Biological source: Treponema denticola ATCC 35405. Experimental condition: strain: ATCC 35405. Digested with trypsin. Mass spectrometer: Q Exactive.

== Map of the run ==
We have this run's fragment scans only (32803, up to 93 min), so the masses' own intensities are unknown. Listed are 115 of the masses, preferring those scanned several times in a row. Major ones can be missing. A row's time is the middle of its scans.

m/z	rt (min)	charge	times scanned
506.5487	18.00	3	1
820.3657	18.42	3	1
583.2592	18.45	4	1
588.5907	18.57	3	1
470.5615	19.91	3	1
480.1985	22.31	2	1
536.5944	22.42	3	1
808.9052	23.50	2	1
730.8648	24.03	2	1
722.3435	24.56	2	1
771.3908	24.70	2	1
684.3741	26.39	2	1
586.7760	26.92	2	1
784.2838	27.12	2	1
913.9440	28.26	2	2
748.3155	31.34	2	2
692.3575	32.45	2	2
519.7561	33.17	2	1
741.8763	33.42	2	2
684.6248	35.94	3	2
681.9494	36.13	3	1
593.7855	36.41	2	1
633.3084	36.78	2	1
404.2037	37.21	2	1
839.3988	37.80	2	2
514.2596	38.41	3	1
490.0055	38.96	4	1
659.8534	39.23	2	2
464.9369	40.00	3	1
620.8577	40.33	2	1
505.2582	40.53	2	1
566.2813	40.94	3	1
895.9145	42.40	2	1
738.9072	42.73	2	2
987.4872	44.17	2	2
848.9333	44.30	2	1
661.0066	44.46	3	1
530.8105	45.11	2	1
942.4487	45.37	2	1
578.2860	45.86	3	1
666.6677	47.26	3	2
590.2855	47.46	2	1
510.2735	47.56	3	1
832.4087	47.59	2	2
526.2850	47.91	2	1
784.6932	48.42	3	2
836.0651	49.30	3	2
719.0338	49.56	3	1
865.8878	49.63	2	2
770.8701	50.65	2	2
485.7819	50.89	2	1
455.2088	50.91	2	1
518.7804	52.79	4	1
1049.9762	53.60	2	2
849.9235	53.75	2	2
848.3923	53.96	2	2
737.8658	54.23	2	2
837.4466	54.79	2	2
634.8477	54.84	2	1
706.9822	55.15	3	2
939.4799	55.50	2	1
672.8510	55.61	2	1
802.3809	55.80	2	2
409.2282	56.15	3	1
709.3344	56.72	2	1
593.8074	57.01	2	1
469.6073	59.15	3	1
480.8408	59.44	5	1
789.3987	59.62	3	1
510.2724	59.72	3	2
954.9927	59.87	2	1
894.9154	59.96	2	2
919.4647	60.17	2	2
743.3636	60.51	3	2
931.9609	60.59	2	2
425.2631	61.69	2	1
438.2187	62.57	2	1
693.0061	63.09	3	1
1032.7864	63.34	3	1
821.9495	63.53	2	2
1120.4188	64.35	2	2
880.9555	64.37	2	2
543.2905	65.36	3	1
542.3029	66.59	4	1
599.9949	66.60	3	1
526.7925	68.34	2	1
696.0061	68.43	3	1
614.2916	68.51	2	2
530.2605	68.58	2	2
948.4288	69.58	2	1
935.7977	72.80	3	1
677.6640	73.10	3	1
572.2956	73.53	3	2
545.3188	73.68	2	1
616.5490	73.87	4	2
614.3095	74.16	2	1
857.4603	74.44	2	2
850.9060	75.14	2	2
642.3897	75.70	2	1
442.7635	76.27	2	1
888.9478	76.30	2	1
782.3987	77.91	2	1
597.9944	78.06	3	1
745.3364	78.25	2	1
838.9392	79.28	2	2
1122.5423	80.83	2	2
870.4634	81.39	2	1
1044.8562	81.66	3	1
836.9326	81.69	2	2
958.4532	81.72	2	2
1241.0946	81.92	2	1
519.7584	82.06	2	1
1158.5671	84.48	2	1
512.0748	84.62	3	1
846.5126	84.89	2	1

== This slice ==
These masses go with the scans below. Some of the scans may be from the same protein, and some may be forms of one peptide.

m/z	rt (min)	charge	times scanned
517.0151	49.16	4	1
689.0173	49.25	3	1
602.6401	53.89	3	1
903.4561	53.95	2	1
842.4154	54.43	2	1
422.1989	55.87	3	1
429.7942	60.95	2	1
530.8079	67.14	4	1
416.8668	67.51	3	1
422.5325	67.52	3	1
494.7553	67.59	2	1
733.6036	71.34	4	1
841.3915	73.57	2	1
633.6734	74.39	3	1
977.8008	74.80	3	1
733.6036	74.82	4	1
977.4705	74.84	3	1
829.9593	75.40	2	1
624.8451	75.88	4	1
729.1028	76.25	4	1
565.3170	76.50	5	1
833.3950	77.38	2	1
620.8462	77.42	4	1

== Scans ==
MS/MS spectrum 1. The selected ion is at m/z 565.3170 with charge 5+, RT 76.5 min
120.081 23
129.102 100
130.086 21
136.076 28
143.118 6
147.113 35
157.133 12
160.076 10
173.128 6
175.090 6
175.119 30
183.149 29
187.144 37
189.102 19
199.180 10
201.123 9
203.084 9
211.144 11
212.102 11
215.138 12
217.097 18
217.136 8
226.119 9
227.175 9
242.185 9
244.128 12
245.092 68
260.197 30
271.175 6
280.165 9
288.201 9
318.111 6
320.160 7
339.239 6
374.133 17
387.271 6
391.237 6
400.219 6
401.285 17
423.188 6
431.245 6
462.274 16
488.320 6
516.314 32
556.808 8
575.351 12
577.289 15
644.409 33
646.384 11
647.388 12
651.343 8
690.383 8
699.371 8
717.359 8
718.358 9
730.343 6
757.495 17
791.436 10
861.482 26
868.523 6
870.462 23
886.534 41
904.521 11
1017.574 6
Proposed peptides: {"VDKGLADLKDGVQLMKPIPNLDAMLK": 0.90}
Source protein: Fructose-bisphosphate aldolase class 1 (fda, Q73QV3)
Ion assignments:
* 129.10 = y1-H2O
* 130.09 = y1-NH3
* 147.11 = y1
* 242.19 = y2-H2O
* 260.20 = y2
* 391.24 = y3
* 400.22 = b4
* 462.27 = y4
* 690.38 = y6
* 699.37 = b7

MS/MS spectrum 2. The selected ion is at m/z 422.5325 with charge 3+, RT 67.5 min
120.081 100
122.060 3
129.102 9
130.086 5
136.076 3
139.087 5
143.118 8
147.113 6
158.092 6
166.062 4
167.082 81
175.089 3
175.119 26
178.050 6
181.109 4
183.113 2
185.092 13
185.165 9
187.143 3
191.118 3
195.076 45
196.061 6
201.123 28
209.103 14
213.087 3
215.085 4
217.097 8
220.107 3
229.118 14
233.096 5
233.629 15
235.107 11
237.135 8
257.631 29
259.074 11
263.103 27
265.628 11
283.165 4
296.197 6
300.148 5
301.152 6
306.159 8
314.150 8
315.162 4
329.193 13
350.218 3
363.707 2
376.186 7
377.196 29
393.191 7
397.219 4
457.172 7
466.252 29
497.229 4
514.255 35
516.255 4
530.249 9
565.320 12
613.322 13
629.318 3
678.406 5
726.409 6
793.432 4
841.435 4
Proposed peptides: {"EM(ox)FDLVHAMR via the M+1 peak": 0.99}
Source protein: Fructose-bisphosphate aldolase class 1 (fda, Q73QV3)
Ion assignments:
* 120.08 = Imm-F
* 158.09 = y1-NH3
* 175.12 = y1
* 213.09 = b2-CH4SO
* 257.63 = y4 2+
* 259.07 = b2-H2O
* 306.16 = y2
* 350.22 = internal-LVH
* 363.71 = y6 2+
* 376.19 = internal-FDL
* 377.20 = y3
* 497.23 = y4-NH3
* 514.26 = y4
* 613.32 = y5
* 726.41 = y6
* 841.44 = y7

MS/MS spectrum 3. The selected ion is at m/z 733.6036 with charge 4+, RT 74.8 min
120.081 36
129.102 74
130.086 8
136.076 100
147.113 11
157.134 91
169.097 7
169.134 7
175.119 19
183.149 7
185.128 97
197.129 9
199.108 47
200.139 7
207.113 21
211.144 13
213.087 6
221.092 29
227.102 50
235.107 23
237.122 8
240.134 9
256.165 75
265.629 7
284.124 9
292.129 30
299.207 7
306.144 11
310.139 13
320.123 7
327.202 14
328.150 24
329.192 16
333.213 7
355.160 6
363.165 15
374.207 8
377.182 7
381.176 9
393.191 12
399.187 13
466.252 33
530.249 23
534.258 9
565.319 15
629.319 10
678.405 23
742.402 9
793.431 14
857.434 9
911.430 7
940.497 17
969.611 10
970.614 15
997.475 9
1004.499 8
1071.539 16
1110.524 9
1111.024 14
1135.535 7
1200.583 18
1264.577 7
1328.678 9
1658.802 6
Proposed peptides: {"ALAAYGVPETAYSNEKEMFDLVHAM(ox)R via the M+2 peak": 0.90}
Source protein: Fructose-bisphosphate aldolase class 1 (fda, Q73QV3)
Ion assignments:
* 120.08 = Imm-F
* 136.08 = Imm-Y
* 157.13 = a2
* 169.13 = internal-VP-CO
* 175.12 = y1
* 185.13 = b2
* 197.13 = internal-VP
* 199.11 = internal-PE-CO
* 207.11 = internal-AY-CO
* 221.09 = internal-YG
* 227.10 = internal-PE
* 235.11 = internal-AY
* 256.17 = b3
* 265.63 = y4 2+
* 292.13 = internal-AYG
* 299.21 = a4
* 306.14 = internal-AAY
* 310.14 = internal-PET-H2O
* 327.20 = b4
* 328.15 = internal-PET
* 329.19 = y3-CH4SO
* 363.17 = internal-AAYG
* 393.19 = y3
* 399.19 = internal-PETA
* 466.25 = y4-CH4SO
* 530.25 = y4
* 565.32 = y5-CH4SO
* 629.32 = y5
* 678.41 = y6-CH4SO
* 742.40 = y6
* 793.43 = y7-CH4SO
* 857.43 = y7
* 940.50 = y8-CH4SO
* 1004.50 = y8
* 1071.54 = y9-CH4SO
* 1135.54 = y9
* 1200.58 = b22 2+
* 1264.58 = y10
* 1328.68 = y11-CH4SO
* 1658.80 = y14-CH4SO

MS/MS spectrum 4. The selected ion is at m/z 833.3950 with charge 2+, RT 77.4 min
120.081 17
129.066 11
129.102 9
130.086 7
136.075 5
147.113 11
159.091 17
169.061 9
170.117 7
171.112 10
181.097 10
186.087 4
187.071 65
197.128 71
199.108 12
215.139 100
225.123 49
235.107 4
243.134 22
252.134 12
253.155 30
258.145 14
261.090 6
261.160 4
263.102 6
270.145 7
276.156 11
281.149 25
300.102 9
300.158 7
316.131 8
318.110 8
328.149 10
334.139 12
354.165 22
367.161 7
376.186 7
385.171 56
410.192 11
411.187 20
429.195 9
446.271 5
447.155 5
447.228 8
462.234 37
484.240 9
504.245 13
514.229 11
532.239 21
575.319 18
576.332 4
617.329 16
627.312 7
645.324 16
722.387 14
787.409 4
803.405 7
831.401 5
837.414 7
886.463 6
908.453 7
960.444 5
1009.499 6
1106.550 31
Proposed peptides: {"EIEGMPTADFLWEK": 0.99}
Source protein: Fructose-bisphosphate aldolase class 1 (fda, Q73QV3)
Ion assignments:
* 120.08 = Imm-F
* 129.10 = y1-H2O
* 130.09 = y1-NH3
* 147.11 = y1
* 159.09 = Imm-W
* 169.06 = internal-EG-H2O
* 171.11 = internal-PT-CO
* 181.10 = internal-PT-H2O
* 187.07 = internal-EG
* 199.11 = internal-PT
* 215.14 = a2
* 225.12 = b2-H2O
* 235.11 = internal-DF-CO
* 243.13 = b2
* 252.13 = internal-PTA-H2O
* 258.15 = y2-H2O
* 261.16 = internal-FL
* 263.10 = internal-DF
* 270.15 = internal-PTA
* 276.16 = y2
* 300.10 = internal-EGM-H2O
* 300.16 = internal-IEG
* 316.13 = internal-WE
* 318.11 = internal-EGM
* 334.14 = internal-ADF
* 354.17 = b3-H2O
* 376.19 = internal-DFL
* 385.17 = internal-PTAD
* 411.19 = b4-H2O
* 429.20 = b4
* 462.23 = y3
* 532.24 = internal-PTADF
* 575.32 = y4
* 645.32 = internal-PTADFL
* 722.39 = y5
* 837.41 = y6
* 908.45 = y7
* 1009.50 = y8
* 1106.55 = y9

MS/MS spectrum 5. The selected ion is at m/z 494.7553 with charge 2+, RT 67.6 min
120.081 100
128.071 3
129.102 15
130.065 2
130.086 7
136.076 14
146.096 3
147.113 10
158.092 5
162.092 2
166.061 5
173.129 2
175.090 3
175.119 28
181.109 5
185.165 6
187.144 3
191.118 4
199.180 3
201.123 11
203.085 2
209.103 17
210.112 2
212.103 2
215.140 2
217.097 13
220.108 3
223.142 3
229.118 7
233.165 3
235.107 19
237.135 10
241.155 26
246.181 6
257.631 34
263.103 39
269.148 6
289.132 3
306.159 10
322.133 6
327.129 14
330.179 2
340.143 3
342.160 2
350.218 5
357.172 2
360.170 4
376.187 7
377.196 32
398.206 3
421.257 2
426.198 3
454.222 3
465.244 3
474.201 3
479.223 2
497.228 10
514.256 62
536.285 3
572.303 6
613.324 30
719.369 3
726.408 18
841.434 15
Proposed peptides: {"FDLVHAMR": 0.99}
Source protein: Fructose-bisphosphate aldolase class 1 (fda, Q73QV3)
Ion assignments:
* 120.08 = Imm-F
* 158.09 = y1-NH3
* 175.09 = internal-AM-CO
* 175.12 = y1
* 181.11 = internal-HA-CO
* 201.12 = internal-DL-CO
* 203.09 = internal-AM
* 209.10 = internal-HA
* 229.12 = internal-DL
* 235.11 = a2
* 237.14 = internal-VH
* 257.63 = y4 2+
* 263.10 = b2
* 289.13 = y2-NH3
* 306.16 = y2
* 340.14 = internal-HAM
* 350.22 = internal-LVH
* 360.17 = y3-NH3
* 376.19 = b3
* 377.20 = y3
* 421.26 = internal-LVHA
* 465.24 = internal-DLVH
* 497.23 = y4-NH3
* 514.26 = y4
* 613.32 = y5
* 726.41 = y6
* 841.43 = y7

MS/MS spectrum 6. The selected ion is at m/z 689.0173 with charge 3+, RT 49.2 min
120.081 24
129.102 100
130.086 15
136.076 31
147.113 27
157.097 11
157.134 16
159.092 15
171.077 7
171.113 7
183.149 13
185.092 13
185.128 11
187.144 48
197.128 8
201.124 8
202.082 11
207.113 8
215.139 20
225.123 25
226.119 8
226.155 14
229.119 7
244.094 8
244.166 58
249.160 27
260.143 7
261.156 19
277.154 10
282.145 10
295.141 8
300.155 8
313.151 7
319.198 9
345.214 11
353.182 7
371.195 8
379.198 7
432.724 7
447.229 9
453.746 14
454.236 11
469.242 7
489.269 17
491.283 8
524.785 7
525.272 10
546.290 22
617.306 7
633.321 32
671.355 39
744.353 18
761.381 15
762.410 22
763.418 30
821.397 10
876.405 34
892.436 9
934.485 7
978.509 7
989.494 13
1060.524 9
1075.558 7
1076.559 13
Proposed peptides: {"MKNDKGFIAALDQSGGSTPK": 0.99}
Source protein: Fructose-bisphosphate aldolase class 1 (fda, Q73QV3)
Ion assignments:
* 120.08 = Imm-F
* 129.10 = y1-H2O
* 130.09 = y1-NH3
* 147.11 = y1
* 202.08 = internal-SGG
* 226.16 = y2-H2O
* 244.17 = y2
* 260.14 = b2
* 300.16 = b5-H2O 2+
* 345.21 = y3
* 371.20 = internal-AALD
* 489.27 = y5
* 546.29 = y6
* 617.31 = b5
* 633.32 = y7
* 744.35 = y8-NH3
* 761.38 = y8
* 821.40 = b7
* 876.41 = y9
* 934.49 = b8
* 989.49 = y10
* 1060.52 = y11
* 1076.56 = b10

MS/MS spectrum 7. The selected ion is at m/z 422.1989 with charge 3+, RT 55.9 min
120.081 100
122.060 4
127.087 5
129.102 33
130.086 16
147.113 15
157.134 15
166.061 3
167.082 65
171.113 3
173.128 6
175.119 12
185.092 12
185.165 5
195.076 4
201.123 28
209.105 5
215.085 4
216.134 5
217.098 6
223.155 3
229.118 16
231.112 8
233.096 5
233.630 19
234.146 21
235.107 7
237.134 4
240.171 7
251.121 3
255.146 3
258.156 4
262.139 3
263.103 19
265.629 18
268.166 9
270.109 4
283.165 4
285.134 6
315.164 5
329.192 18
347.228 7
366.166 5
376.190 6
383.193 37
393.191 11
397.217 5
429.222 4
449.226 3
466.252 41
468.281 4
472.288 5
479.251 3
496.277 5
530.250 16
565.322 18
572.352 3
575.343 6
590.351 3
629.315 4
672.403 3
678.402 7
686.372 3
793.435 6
Proposed peptides: {"EMFDLVHAM(ox)R": 0.99}
Source protein: Fructose-bisphosphate aldolase class 1 (fda, Q73QV3)
Ion assignments:
* 120.08 = Imm-F
* 175.12 = y1
* 233.10 = a2
* 233.63 = y4-CH4SO 2+
* 258.16 = y2-CH4SO
* 265.63 = y4 2+
* 283.17 = y5-CH4SO 2+
* 315.16 = y5 2+
* 329.19 = y3-CH4SO
* 376.19 = internal-FDL
* 393.19 = y3
* 397.22 = y7-CH4SO 2+
* 429.22 = y7 2+
* 466.25 = y4-CH4SO
* 530.25 = y4
* 565.32 = y5-CH4SO
* 629.32 = y5
* 678.40 = y6-CH4SO
* 793.44 = y7-CH4SO

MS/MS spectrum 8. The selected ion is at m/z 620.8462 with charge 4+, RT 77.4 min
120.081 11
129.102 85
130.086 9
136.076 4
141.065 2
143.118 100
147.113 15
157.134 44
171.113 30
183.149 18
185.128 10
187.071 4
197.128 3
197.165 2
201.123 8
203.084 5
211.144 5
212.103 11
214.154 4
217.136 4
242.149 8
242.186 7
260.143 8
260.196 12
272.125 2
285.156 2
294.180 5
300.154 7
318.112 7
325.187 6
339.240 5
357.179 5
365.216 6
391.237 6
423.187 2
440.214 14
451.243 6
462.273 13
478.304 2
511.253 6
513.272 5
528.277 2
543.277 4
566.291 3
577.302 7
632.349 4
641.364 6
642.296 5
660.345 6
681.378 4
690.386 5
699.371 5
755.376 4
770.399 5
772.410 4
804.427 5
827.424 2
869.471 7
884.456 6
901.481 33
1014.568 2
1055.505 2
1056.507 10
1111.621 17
Against scan 1, this peptide measures about 342.19 Da lighter. Recurring here: that scan's y1, y2, y3, y4 and y6. Shifted by that mass: scan 1's b7 to 357.18 (b4 here).
Proposed peptides: {"GLADLKDGVQLMKPIPNLDAMLK": 0.99}
Source protein: Fructose-bisphosphate aldolase class 1 (fda, Q73QV3)
Ion assignments:
* 129.10 = y1-H2O
* 130.09 = y1-NH3
* 143.12 = a2
* 147.11 = y1
* 157.13 = internal-LA-CO
* 171.11 = b2
* 183.15 = internal-PI-CO
* 185.13 = internal-LA
* 187.07 = internal-AD
* 203.08 = internal-AM
* 211.14 = internal-PI
* 212.10 = internal-PN
* 214.15 = a3
* 242.15 = b3
* 242.19 = y2-H2O
* 260.14 = internal-MK
* 260.20 = y2
* 272.13 = internal-DGV
* 285.16 = internal-GVQ
* 300.15 = internal-LAD
* 318.11 = internal-DAM
* 325.19 = internal-IPN
* 339.24 = internal-KPI
* 357.18 = b4
* 391.24 = y3
* 440.21 = internal-PNLD
* 451.24 = y8 2+
* 462.27 = y4
* 511.25 = internal-PNLDA
* 577.30 = y5
* 642.30 = internal-PNLDAM
* 690.39 = y6
* 770.40 = b8
* 804.43 = y7
* 869.47 = b9
* 884.46 = y8-NH3
* 901.48 = y8
* 1014.57 = y9
* 1111.62 = y10

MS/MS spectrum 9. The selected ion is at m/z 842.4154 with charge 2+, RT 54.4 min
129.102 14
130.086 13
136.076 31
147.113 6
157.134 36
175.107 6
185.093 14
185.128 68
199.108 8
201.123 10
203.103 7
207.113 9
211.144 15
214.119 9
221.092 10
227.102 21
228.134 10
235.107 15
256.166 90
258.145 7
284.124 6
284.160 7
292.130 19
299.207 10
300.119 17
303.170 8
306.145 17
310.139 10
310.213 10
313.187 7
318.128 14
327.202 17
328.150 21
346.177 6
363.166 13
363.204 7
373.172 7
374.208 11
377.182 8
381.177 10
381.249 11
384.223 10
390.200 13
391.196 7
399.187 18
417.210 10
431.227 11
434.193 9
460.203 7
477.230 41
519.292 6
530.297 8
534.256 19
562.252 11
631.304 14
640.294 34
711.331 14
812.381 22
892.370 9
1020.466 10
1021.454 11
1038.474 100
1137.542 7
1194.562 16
Proposed peptides: {"ALAAYGVPETAYSNEK": 0.99}
Source protein: Fructose-bisphosphate aldolase class 1 (fda, Q73QV3)
Ion assignments:
* 129.10 = y1-H2O
* 130.09 = y1-NH3
* 136.08 = Imm-Y
* 147.11 = y1
* 157.13 = a2
* 185.13 = b2
* 199.11 = internal-PE-CO
* 207.11 = internal-AY-CO
* 221.09 = internal-YG
* 227.10 = internal-PE
* 235.11 = internal-AY
* 256.17 = b3
* 258.15 = y2-H2O
* 292.13 = internal-AYG
* 299.21 = a4
* 306.15 = internal-AAY
* 310.14 = internal-PET-H2O
* 327.20 = b4
* 328.15 = internal-PET
* 363.17 = internal-AAYG
* 373.17 = y3-NH3
* 390.20 = y3
* 391.20 = internal-AYGV
* 399.19 = internal-PETA
* 417.21 = internal-YGVP
* 460.20 = y4-NH3
* 477.23 = y4
* 562.25 = internal-PETAY
* 640.29 = y5
* 711.33 = y6
* 812.38 = y7
* 1020.47 = y9-H2O
* 1021.45 = y9-NH3
* 1038.47 = y9
* 1137.54 = y10
* 1194.56 = y11

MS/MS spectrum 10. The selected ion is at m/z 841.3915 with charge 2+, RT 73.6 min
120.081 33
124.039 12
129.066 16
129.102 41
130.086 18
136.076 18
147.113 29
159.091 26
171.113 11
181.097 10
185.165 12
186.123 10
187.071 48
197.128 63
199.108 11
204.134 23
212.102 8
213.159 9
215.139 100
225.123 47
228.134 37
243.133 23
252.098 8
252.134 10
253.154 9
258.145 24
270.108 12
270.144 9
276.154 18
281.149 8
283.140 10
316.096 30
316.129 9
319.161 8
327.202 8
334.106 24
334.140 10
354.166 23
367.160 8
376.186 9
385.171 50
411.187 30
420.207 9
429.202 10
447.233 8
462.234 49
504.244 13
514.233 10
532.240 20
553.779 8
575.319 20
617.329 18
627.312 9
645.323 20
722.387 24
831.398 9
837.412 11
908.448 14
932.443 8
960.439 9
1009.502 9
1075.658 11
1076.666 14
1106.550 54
Relative to scan 4, the neutral mass is about 15.99 Da heavier. Shared peaks include scan 4's y2, y3, y4, y5, y6, y7, y8 and y9.
Proposed peptides: {"EIEGM(ox)PTADFLWEK": 0.99}
Source protein: Fructose-bisphosphate aldolase class 1 (fda, Q73QV3)
Ion assignments:
* 120.08 = Imm-F
* 129.10 = y1-H2O
* 130.09 = y1-NH3
* 147.11 = y1
* 159.09 = Imm-W
* 171.11 = internal-PT-CO
* 181.10 = internal-PT-H2O
* 187.07 = internal-EG
* 199.11 = internal-PT
* 215.14 = a2
* 225.12 = b2-H2O
* 243.13 = b2
* 252.13 = internal-PTA-H2O
* 258.15 = y2-H2O
* 270.14 = internal-PTA
* 276.15 = y2
* 316.10 = internal-EGM(ox)-H2O
* 316.13 = internal-WE
* 334.11 = internal-EGM(ox)
* 334.14 = internal-ADF
* 354.17 = b3-H2O
* 376.19 = internal-DFL
* 385.17 = internal-PTAD
* 411.19 = b4-H2O
* 429.20 = b4
* 462.23 = y3
* 532.24 = internal-PTADF
* 553.78 = y9 2+
* 575.32 = y4
* 645.32 = internal-PTADFL
* 722.39 = y5
* 837.41 = y6
* 908.45 = y7
* 1009.50 = y8
* 1106.55 = y9

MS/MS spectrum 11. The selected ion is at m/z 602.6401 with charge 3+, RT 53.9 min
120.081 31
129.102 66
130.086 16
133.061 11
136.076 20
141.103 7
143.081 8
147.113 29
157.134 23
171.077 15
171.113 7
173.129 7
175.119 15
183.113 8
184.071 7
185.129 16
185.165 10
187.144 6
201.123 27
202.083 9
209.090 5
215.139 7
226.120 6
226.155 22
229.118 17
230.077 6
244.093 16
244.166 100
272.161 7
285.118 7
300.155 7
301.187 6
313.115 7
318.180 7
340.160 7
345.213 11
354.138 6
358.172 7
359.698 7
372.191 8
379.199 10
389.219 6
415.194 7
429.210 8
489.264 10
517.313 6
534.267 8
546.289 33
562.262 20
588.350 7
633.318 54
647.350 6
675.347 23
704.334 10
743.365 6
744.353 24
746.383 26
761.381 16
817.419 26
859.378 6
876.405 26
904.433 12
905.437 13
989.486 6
Against scan 6, the neutral mass is about 259.13 Da lighter. Recurring here: that scan's y2, y3, y5, y6, y7, y8, y9 and y10. Moved by the same mass: scan 6's b5 to 358.17 (b3 here), b7 to 562.26 (b5 here), b8 to 675.35 (b6 here), b10 to 817.42 (b8 here).
Proposed peptides: {"NDKGFIAALDQSGGSTPK": 0.99}
Source protein: Fructose-bisphosphate aldolase class 1 (fda, Q73QV3)
Ion assignments:
* 120.08 = Imm-F
* 129.10 = y1-H2O
* 130.09 = y1-NH3
* 143.08 = internal-AA
* 147.11 = y1
* 157.13 = internal-IA-CO
* 171.08 = b3-NH3 2+
* 185.13 = internal-IA
* 201.12 = internal-LD-CO
* 202.08 = a2
* 226.16 = y2-H2O
* 229.12 = internal-LD
* 230.08 = b2
* 244.09 = internal-DQ
* 244.17 = y2
* 300.16 = internal-ALD
* 318.18 = internal-GFI
* 340.16 = b3-H2O
* 345.21 = y3
* 358.17 = b3
* 372.19 = y8-H2O 2+
* 389.22 = internal-GFIA
* 415.19 = b4
* 489.26 = y5
* 534.27 = a5
* 546.29 = y6
* 562.26 = b5
* 633.32 = y7
* 647.35 = a6
* 675.35 = b6
* 743.37 = y8-H2O
* 744.35 = y8-NH3
* 746.38 = b7
* 761.38 = y8
* 817.42 = b8
* 859.38 = y9-NH3
* 876.41 = y9
* 989.49 = y10

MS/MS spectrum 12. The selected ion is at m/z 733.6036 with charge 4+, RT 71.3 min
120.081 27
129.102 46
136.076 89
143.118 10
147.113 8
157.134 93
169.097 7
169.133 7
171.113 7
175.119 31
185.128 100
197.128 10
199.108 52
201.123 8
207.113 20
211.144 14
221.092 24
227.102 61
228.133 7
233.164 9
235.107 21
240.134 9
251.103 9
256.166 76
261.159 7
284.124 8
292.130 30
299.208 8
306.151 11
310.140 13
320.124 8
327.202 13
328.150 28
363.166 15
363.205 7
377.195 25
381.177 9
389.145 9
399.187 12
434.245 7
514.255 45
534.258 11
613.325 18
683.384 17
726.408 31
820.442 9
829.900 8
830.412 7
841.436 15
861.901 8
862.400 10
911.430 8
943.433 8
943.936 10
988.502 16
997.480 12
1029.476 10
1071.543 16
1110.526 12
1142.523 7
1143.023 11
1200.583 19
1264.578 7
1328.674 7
Proposed peptides: {"ALAAYGVPETAYSNEKEM(ox)FDLVHAMR via the M+2 peak": 0.99}
Source protein: Fructose-bisphosphate aldolase class 1 (fda, Q73QV3)
Ion assignments:
* 120.08 = Imm-F
* 136.08 = Imm-Y
* 157.13 = a2
* 169.13 = internal-VP-CO
* 175.12 = y1
* 185.13 = b2
* 197.13 = internal-VP
* 199.11 = internal-PE-CO
* 207.11 = internal-AY-CO
* 221.09 = internal-YG
* 227.10 = internal-PE
* 235.11 = internal-AY
* 251.10 = internal-YS
* 256.17 = b3
* 292.13 = internal-AYG
* 299.21 = a4
* 310.14 = internal-PET-H2O
* 327.20 = b4
* 328.15 = internal-PET
* 363.17 = internal-AAYG
* 377.20 = y3
* 399.19 = internal-PETA
* 514.26 = y4
* 613.33 = y5
* 726.41 = y6
* 829.90 = y14-CH4SO 2+
* 841.44 = y7
* 861.90 = y14 2+
* 862.40 = y14 2+ iso1
* 911.43 = y15-CH4SO 2+
* 943.43 = y15 2+
* 943.94 = y15 2+ iso1
* 988.50 = y8
* 997.48 = y17-CH4SO 2+
* 1029.48 = y17 2+
* 1071.54 = y9-CH4SO
* 1110.53 = y19-CH4SO 2+
* 1142.52 = y19 2+
* 1143.02 = y19 2+ iso1
* 1200.58 = y10-CH4SO
* 1264.58 = y10
* 1328.67 = y11-CH4SO

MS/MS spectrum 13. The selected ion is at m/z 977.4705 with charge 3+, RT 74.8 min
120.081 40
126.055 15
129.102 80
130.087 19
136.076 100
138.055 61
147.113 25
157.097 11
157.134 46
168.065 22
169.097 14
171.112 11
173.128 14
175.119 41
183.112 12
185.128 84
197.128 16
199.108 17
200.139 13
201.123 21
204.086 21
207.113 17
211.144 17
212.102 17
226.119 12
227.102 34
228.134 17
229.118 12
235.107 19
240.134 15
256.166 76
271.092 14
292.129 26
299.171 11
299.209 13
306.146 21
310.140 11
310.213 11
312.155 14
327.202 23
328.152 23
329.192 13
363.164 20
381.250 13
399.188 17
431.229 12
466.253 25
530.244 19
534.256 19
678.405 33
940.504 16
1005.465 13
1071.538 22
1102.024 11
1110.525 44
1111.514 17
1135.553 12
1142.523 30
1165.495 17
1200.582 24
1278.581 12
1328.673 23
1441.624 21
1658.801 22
Proposed peptides: {"ALAAYGVPETAYSNEKEMFDLVHAM(ox)R via the M+1 peak": 0.50, "ALAAYGVPETAYSNEKEM(ox)FDLVHAMR via the M+1 peak": 0.15}
Source protein: Fructose-bisphosphate aldolase class 1 (fda, Q73QV3), if the peptide is right
Ion assignments for the first candidate:
* 120.08 = Imm-F
* 136.08 = Imm-Y
* 157.13 = a2
* 175.12 = y1
* 185.13 = b2
* 256.17 = b3
* 292.13 = internal-AYG
* 299.21 = a4
* 306.15 = internal-AAY
* 310.14 = internal-PET-H2O
* 327.20 = b4
* 328.15 = internal-PET
* 329.19 = y3-CH4SO
* 363.16 = internal-AAYG
* 399.19 = internal-PETA
* 466.25 = y4-CH4SO
* 530.24 = y4
* 678.41 = y6-CH4SO
* 940.50 = y8-CH4SO
* 1071.54 = y9-CH4SO
* 1110.53 = y19-CH4SO 2+
* 1142.52 = y19 2+
* 1200.58 = b22 2+
* 1328.67 = y11-CH4SO
* 1658.80 = y14-CH4SO

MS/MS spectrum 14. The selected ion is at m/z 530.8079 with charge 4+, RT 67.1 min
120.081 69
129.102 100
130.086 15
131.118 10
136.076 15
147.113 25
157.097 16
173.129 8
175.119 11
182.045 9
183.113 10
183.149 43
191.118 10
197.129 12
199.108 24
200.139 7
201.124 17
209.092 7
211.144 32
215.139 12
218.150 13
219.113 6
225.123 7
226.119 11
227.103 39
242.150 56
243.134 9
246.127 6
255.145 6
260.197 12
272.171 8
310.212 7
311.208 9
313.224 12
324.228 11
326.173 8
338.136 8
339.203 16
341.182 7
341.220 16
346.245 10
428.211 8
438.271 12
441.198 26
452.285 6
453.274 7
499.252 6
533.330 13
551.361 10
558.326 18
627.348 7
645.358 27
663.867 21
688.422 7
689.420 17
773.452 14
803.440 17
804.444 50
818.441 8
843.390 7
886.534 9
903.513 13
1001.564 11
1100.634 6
Proposed peptides: {"AGLVPIIEPEVDIKSPDKAK via the M+1 peak": 0.99}
Source protein: Fructose-bisphosphate aldolase class 1 (fda, Q73QV3)
Ion assignments:
* 129.10 = y1-H2O
* 130.09 = y1-NH3
* 147.11 = y1
* 200.14 = y2-H2O
* 201.12 = y2-NH3
* 218.15 = y2
* 242.15 = b3
* 310.21 = internal-LVP
* 313.22 = a4
* 324.23 = internal-PII
* 326.17 = internal-PEV
* 341.18 = internal-PDK
* 341.22 = b4
* 346.25 = y3
* 428.21 = internal-KSPD
* 438.27 = b5
* 441.20 = internal-PEVD
* 453.27 = internal-PIIE
* 551.36 = b6
* 558.33 = y5
* 627.35 = y6-H2O
* 645.36 = y6
* 663.87 = y12 2+
* 773.45 = y7
* 886.53 = y8
* 1001.56 = y9
* 1100.63 = y10

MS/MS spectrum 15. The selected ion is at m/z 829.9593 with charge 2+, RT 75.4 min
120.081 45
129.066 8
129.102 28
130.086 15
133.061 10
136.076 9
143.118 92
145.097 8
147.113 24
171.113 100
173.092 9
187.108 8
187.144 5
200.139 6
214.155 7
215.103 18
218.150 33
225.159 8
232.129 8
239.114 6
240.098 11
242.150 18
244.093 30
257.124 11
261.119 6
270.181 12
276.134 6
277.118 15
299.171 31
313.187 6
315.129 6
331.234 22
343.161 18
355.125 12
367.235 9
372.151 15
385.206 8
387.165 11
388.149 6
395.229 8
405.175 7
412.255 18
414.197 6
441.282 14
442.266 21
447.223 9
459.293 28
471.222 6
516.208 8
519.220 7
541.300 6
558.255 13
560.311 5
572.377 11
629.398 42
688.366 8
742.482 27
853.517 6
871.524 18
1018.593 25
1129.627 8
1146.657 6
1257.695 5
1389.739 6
Proposed peptides: {"AVVDQQFELGIQIAK": 0.99}
Source protein: Fructose-bisphosphate aldolase class 1 (fda, Q73QV3)
Ion assignments:
* 120.08 = Imm-F
* 129.10 = y1-H2O
* 130.09 = y1-NH3
* 143.12 = a2
* 147.11 = y1
* 171.11 = b2
* 187.11 = internal-VD-CO
* 200.14 = y2-H2O
* 214.16 = internal-IQ-CO
* 215.10 = internal-VD
* 218.15 = y2
* 242.15 = internal-IQ
* 244.09 = internal-DQ
* 257.12 = internal-QQ
* 270.18 = b3
* 276.13 = internal-QF
* 277.12 = internal-FE
* 299.17 = internal-GIQ
* 313.19 = internal-QIA
* 331.23 = y3
* 343.16 = internal-VDQ
* 372.15 = internal-DQQ
* 385.21 = b4
* 387.17 = internal-QFE-H2O
* 405.18 = internal-QFE
* 412.26 = internal-LGIQ
* 441.28 = y4-H2O
* 442.27 = y4-NH3
* 447.22 = internal-FELG
* 459.29 = y4
* 471.22 = internal-VDQQ
* 519.22 = internal-DQQF
* 572.38 = y5
* 629.40 = y6
* 742.48 = y7
* 853.52 = y8-H2O
* 871.52 = y8
* 1018.59 = y9
* 1129.63 = y10-NH3
* 1146.66 = y10
* 1389.74 = y12

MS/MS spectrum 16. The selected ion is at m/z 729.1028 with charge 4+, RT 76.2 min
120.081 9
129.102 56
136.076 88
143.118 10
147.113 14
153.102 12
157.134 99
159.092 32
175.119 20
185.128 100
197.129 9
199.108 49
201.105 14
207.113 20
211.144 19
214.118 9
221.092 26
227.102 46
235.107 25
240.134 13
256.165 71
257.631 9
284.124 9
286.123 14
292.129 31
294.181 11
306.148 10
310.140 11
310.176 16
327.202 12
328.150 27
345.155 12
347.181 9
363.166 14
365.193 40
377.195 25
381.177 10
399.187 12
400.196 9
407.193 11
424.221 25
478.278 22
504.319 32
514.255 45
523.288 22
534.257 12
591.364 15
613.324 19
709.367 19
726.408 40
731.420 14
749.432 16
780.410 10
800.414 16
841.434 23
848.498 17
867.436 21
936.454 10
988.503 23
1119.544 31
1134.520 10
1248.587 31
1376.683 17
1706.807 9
Compared with scan 9, this peptide measures about 1229.57 Da heavier. Shared peaks include that scan's b2, b3 and b4. Shifted by that mass: that scan's y1 to 1376.68 (y11 here), y4 to 1706.81 (y14 here).
Proposed peptides: {"ALAAYGVPETAYSNEKEMFDLVHAMR": 0.99}
Source protein: Fructose-bisphosphate aldolase class 1 (fda, Q73QV3)
Ion assignments:
* 120.08 = Imm-F
* 136.08 = Imm-Y
* 157.13 = a2
* 175.12 = y1
* 185.13 = b2
* 197.13 = internal-VP
* 199.11 = internal-PE-CO
* 207.11 = internal-AY-CO
* 221.09 = internal-YG
* 227.10 = internal-PE
* 235.11 = internal-AY
* 256.17 = b3
* 257.63 = y4 2+
* 292.13 = internal-AYG
* 310.14 = internal-PET-H2O
* 327.20 = b4
* 328.15 = internal-PET
* 363.17 = internal-AAYG
* 377.20 = y3
* 399.19 = internal-PETA
* 514.26 = y4
* 613.32 = y5
* 726.41 = y6
* 841.43 = y7
* 988.50 = y8
* 1119.54 = y9
* 1134.52 = y19 2+
* 1248.59 = y10
* 1376.68 = y11
* 1706.81 = y14
Probable co-eluting peptide: LNHLLSAVPTGDKSTLPMGISAWVNYK, 4+, precursor 728.89. Ions: y1 147.11, y2 310.18, b3 365.19, y3 424.22, b4 478.28, y4 523.29, b5 591.36, y5 709.37, b7 749.43, b8 848.50, y7 867.44

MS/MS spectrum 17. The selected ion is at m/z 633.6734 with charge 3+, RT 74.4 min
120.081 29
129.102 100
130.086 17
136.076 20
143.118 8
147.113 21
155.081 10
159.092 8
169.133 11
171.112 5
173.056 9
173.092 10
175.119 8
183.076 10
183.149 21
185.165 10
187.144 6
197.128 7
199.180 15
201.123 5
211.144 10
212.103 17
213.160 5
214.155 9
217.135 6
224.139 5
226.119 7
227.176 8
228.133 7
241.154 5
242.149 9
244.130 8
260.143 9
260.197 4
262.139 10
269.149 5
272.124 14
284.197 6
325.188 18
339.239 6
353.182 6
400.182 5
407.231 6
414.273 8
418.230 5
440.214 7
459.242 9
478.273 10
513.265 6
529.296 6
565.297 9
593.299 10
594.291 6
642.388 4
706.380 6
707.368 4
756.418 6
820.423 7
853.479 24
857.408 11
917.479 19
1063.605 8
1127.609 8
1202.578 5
Proposed peptides: {"DGVQLMKPIPNLDAM(ox)LK": 0.99}
Source protein: Fructose-bisphosphate aldolase class 1 (fda, Q73QV3)
Ion assignments:
* 129.10 = y1-H2O
* 130.09 = y1-NH3
* 147.11 = y1
* 173.06 = b2
* 244.13 = a3
* 260.20 = y2
* 272.12 = b3
* 325.19 = internal-IPN
* 339.24 = internal-KPI
* 400.18 = b4
* 407.23 = y3
* 414.27 = y4-CH4SO
* 440.21 = internal-PNLD
* 459.24 = y8 2+
* 478.27 = y4
* 513.27 = b5
* 529.30 = y5-CH4SO
* 593.30 = y5
* 706.38 = y6
* 820.42 = y7
* 853.48 = y8-CH4SO
* 917.48 = y8
* 1127.61 = y10

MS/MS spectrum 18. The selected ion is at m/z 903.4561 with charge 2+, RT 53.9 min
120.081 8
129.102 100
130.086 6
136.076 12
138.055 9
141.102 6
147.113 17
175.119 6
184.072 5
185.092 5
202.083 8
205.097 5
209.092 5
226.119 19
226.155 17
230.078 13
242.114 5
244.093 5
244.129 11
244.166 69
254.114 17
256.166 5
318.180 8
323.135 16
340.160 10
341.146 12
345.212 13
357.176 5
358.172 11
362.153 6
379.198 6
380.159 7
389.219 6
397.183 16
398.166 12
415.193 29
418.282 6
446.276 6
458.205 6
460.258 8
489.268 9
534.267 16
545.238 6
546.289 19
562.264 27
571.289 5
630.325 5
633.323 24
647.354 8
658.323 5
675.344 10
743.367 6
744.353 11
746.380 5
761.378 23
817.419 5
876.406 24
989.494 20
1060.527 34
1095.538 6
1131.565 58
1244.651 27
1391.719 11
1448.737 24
The same neutral mass as scan 11, in a different charge state and at about the same time. The peaks in common include that scan's y2, y3, y5, y6, y7, y8, y9 and y10.
Proposed peptides: {"NDKGFIAALDQSGGSTPK": 0.99}
Source protein: Fructose-bisphosphate aldolase class 1 (fda, Q73QV3)
Ion assignments:
* 120.08 = Imm-F
* 129.10 = y1-H2O
* 130.09 = y1-NH3
* 147.11 = y1
* 202.08 = a2
* 205.10 = internal-GF
* 226.16 = y2-H2O
* 230.08 = b2
* 244.09 = internal-DQ
* 244.13 = internal-DK
* 244.17 = y2
* 256.17 = internal-IAA
* 318.18 = internal-GFI
* 340.16 = b3-H2O
* 341.15 = b3-NH3
* 345.21 = y3
* 357.18 = internal-LDQ
* 358.17 = b3
* 389.22 = internal-GFIA
* 397.18 = b4-H2O
* 398.17 = b4-NH3
* 415.19 = b4
* 446.28 = internal-KGFI
* 489.27 = y5
* 534.27 = a5
* 545.24 = b5-NH3
* 546.29 = y6
* 562.26 = b5
* 633.32 = y7
* 647.35 = a6
* 658.32 = b6-NH3
* 675.34 = b6
* 743.37 = y8-H2O
* 744.35 = y8-NH3
* 746.38 = b7
* 761.38 = y8
* 817.42 = b8
* 876.41 = y9
* 989.49 = y10
* 1060.53 = y11
* 1131.57 = y12
* 1244.65 = y13
* 1391.72 = y14
* 1448.74 = y15

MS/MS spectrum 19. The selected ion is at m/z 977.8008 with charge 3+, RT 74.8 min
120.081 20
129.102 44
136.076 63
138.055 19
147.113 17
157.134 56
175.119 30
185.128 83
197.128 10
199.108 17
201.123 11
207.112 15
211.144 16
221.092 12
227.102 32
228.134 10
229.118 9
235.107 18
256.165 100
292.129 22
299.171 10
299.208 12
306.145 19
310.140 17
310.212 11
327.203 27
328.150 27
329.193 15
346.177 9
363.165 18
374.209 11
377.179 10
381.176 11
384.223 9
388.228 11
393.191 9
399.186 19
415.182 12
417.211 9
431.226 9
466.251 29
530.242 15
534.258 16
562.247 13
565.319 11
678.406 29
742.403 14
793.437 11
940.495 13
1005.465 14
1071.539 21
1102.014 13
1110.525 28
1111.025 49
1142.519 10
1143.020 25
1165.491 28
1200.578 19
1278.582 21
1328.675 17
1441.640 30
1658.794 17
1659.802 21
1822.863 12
Proposed peptides: {"ALAAYGVPETAYSNEKEMFDLVHAM(ox)R via the M+2 peak": 0.85}
Source protein: Fructose-bisphosphate aldolase class 1 (fda, Q73QV3)
Ion assignments:
* 120.08 = Imm-F
* 136.08 = Imm-Y
* 157.13 = a2
* 175.12 = y1
* 185.13 = b2
* 256.17 = b3
* 292.13 = internal-AYG
* 299.21 = a4
* 306.15 = internal-AAY
* 310.14 = internal-PET-H2O
* 327.20 = b4
* 328.15 = internal-PET
* 329.19 = y3-CH4SO
* 363.17 = internal-AAYG
* 393.19 = y3
* 399.19 = internal-PETA
* 417.21 = internal-YGVP
* 466.25 = y4-CH4SO
* 562.25 = internal-PETAY
* 565.32 = y5-CH4SO
* 678.41 = y6-CH4SO
* 742.40 = y6
* 940.50 = y8-CH4SO
* 1071.54 = y9-CH4SO
* 1110.53 = y19-CH4SO 2+
* 1111.03 = y19-CH4SO 2+ iso1
* 1142.52 = y19 2+
* 1143.02 = y19 2+ iso1
* 1200.58 = b22 2+
* 1328.68 = y11-CH4SO
* 1658.79 = y14-CH4SO
* 1659.80 = y14-CH4SO iso1

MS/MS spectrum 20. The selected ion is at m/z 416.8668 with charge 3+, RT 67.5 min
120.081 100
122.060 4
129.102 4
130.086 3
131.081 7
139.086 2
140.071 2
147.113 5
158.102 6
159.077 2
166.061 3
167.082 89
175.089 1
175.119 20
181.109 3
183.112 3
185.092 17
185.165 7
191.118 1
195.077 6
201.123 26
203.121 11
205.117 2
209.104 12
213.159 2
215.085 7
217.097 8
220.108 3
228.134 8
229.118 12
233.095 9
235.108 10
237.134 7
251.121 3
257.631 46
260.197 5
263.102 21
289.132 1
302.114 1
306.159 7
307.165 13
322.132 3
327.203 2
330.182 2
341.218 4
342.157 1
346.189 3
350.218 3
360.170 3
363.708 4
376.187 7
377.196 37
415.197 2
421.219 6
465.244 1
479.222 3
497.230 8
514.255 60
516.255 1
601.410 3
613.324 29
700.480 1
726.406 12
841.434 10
Against scan 7, the neutral mass is about 16.00 Da lighter. Shared peaks include that scan's y1. Moved by the same mass, divided by the ion's charge: that scan's y3 to 377.20, y4 to 514.26, y4 2+ to 257.63, y5 to 613.32, y5 2+ to 307.17.
Proposed peptides: {"EMFDLVHAMR": 0.99}
Source protein: Fructose-bisphosphate aldolase class 1 (fda, Q73QV3)
Ion assignments:
* 120.08 = Imm-F
* 175.12 = y1
* 181.11 = internal-HA-CO
* 185.17 = internal-LV-CO
* 201.12 = internal-DL-CO
* 209.10 = internal-HA
* 213.16 = internal-LV
* 229.12 = internal-DL
* 233.10 = a2
* 235.11 = internal-FD-CO
* 237.13 = internal-VH
* 257.63 = y4 2+
* 263.10 = internal-FD
* 289.13 = y2-NH3
* 306.16 = y2
* 307.17 = y5 2+
* 350.22 = internal-LVH
* 360.17 = y3-NH3
* 363.71 = y6 2+
* 376.19 = internal-FDL
* 377.20 = y3
* 421.22 = y7 2+
* 465.24 = internal-DLVH
* 497.23 = y4-NH3
* 514.26 = y4
* 613.32 = y5
* 726.41 = y6
* 841.43 = y7

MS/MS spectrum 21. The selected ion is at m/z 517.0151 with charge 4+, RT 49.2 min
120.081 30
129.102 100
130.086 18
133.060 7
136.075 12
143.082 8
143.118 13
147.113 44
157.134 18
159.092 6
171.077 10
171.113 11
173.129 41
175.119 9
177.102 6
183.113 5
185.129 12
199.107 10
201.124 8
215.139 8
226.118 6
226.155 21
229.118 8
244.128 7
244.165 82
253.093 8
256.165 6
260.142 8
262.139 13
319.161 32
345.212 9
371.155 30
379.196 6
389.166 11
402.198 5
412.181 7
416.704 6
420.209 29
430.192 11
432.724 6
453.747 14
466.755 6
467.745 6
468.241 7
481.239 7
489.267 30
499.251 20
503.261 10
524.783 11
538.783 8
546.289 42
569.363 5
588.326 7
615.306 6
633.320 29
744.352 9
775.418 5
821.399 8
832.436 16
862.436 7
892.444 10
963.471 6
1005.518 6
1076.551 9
The same neutral mass as scan 6, at another charge and at about the same time. Recurring here: that scan's b7, b10, y1, y2, y3, y5, y6 and y7.
Proposed peptides: {"MKNDKGFIAALDQSGGSTPK": 0.99}
Source protein: Fructose-bisphosphate aldolase class 1 (fda, Q73QV3)
Ion assignments:
* 120.08 = Imm-F
* 129.10 = y1-H2O
* 130.09 = y1-NH3
* 147.11 = y1
* 226.16 = y2-H2O
* 244.17 = y2
* 256.17 = internal-IAA
* 260.14 = b2
* 345.21 = y3
* 402.20 = b7-H2O 2+
* 430.19 = y9-NH3 2+
* 467.75 = b8 2+
* 489.27 = y5
* 503.26 = b9 2+
* 538.78 = b10 2+
* 546.29 = y6
* 615.31 = y7-H2O
* 633.32 = y7
* 744.35 = y8-NH3
* 821.40 = b7
* 1005.52 = b9
* 1076.55 = b10

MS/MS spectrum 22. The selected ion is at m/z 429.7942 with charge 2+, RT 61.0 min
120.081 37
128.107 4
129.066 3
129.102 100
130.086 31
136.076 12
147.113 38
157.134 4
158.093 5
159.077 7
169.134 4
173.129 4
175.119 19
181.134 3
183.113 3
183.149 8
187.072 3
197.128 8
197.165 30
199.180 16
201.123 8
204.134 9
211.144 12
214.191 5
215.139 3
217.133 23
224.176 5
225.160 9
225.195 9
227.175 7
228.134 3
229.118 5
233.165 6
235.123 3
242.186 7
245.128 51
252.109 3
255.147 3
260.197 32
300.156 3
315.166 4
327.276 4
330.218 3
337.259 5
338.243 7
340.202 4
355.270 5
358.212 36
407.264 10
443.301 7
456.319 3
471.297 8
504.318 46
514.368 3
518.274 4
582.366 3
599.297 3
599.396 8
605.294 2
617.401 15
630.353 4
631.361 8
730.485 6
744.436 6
Proposed peptides: {"KILPFLK": 0.99}
Source protein: Fructose-bisphosphate aldolase class 1 (fda, Q73QV3)
Ion assignments:
* 120.08 = Imm-F
* 129.10 = y1-H2O
* 130.09 = y1-NH3
* 147.11 = y1
* 214.19 = a2
* 224.18 = b2-H2O
* 225.16 = b2-NH3
* 242.19 = b2
* 260.20 = y2
* 327.28 = a3
* 337.26 = b3-H2O
* 338.24 = b3-NH3
* 355.27 = b3
* 358.21 = internal-LPF
* 407.26 = y3
* 471.30 = internal-ILPF
* 504.32 = y4
* 582.37 = b5-NH3
* 599.40 = b5
* 617.40 = y5
* 730.49 = y6

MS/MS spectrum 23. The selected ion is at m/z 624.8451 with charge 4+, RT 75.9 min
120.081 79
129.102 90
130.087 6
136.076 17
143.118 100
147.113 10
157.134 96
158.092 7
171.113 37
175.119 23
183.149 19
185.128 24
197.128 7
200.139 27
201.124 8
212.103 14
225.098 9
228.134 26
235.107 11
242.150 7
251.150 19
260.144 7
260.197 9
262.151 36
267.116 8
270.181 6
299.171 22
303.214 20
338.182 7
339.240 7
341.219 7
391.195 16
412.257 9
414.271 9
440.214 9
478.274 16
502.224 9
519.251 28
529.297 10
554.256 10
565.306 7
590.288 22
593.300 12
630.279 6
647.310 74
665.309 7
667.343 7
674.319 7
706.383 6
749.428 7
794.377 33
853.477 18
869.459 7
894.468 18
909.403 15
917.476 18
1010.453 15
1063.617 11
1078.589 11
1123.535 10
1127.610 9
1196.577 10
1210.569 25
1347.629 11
Against scan 8, this peptide measures about 16.00 Da heavier. Shared peaks include that scan's b2, b3, y1 and y2. Moved by the same mass: scan 8's y4 to 478.27, y5 to 593.30, y6 to 706.38, y8 to 917.48, y10 to 1127.61.
Proposed peptides: {"GLADLKDGVQLMKPIPNLDAM(ox)LK": 0.90}
Source protein: Fructose-bisphosphate aldolase class 1 (fda, Q73QV3)
Ion assignments:
* 129.10 = y1-H2O
* 130.09 = y1-NH3
* 143.12 = a2
* 147.11 = y1
* 171.11 = b2
* 242.15 = b3
* 260.20 = y2
* 414.27 = y4-CH4SO
* 478.27 = y4
* 529.30 = y5-CH4SO
* 593.30 = y5
* 706.38 = y6
* 853.48 = y8-CH4SO
* 917.48 = y8
* 1063.62 = y10-CH4SO
* 1127.61 = y10

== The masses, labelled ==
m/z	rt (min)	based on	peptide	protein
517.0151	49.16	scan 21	MKNDKGFIAALDQSGGSTPK	fda
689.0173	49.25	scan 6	MKNDKGFIAALDQSGGSTPK	fda
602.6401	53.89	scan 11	NDKGFIAALDQSGGSTPK	fda
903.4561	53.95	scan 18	NDKGFIAALDQSGGSTPK	fda
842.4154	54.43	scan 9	ALAAYGVPETAYSNEK	fda
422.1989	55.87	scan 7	EMFDLVHAM(ox)R	fda
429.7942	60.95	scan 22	KILPFLK	fda
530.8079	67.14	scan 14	AGLVPIIEPEVDIKSPDKAK via the M+1 peak	fda
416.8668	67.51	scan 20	EMFDLVHAMR	fda
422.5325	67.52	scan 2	EM(ox)FDLVHAMR via the M+1 peak	fda
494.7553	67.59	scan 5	FDLVHAMR	fda
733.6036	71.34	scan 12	ALAAYGVPETAYSNEKEM(ox)FDLVHAMR via the M+2 peak	fda
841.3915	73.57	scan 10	EIEGM(ox)PTADFLWEK	fda
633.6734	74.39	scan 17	DGVQLMKPIPNLDAM(ox)LK	fda
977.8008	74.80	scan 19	ALAAYGVPETAYSNEKEMFDLVHAM(ox)R via the M+2 peak	fda
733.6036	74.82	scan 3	ALAAYGVPETAYSNEKEMFDLVHAM(ox)R via the M+2 peak	fda
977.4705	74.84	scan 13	ALAAYGVPETAYSNEKEMFDLVHAM(ox)R via the M+1 peak (uncertain)	fda, if the peptide is right
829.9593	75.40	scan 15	AVVDQQFELGIQIAK	fda
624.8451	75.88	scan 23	GLADLKDGVQLMKPIPNLDAM(ox)LK	fda
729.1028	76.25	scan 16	ALAAYGVPETAYSNEKEMFDLVHAMR	fda
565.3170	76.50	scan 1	VDKGLADLKDGVQLMKPIPNLDAMLK	fda
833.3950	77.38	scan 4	EIEGMPTADFLWEK	fda
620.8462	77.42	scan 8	GLADLKDGVQLMKPIPNLDAMLK	fda

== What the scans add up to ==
- Scans 1, 2, 3, 4, 5, 6, 7, 8, 9, 10, 11, 12, 14, 15, 16, 17, 18, 19, 20, 21, 22 and 23: 13 peptides of Fructose-bisphosphate aldolase class 1 (fda, Q73QV3). These scans cover residues 9-54, 81-94, 96-128 and 154-188 of its 295 residues. Scan 13 may belong here too.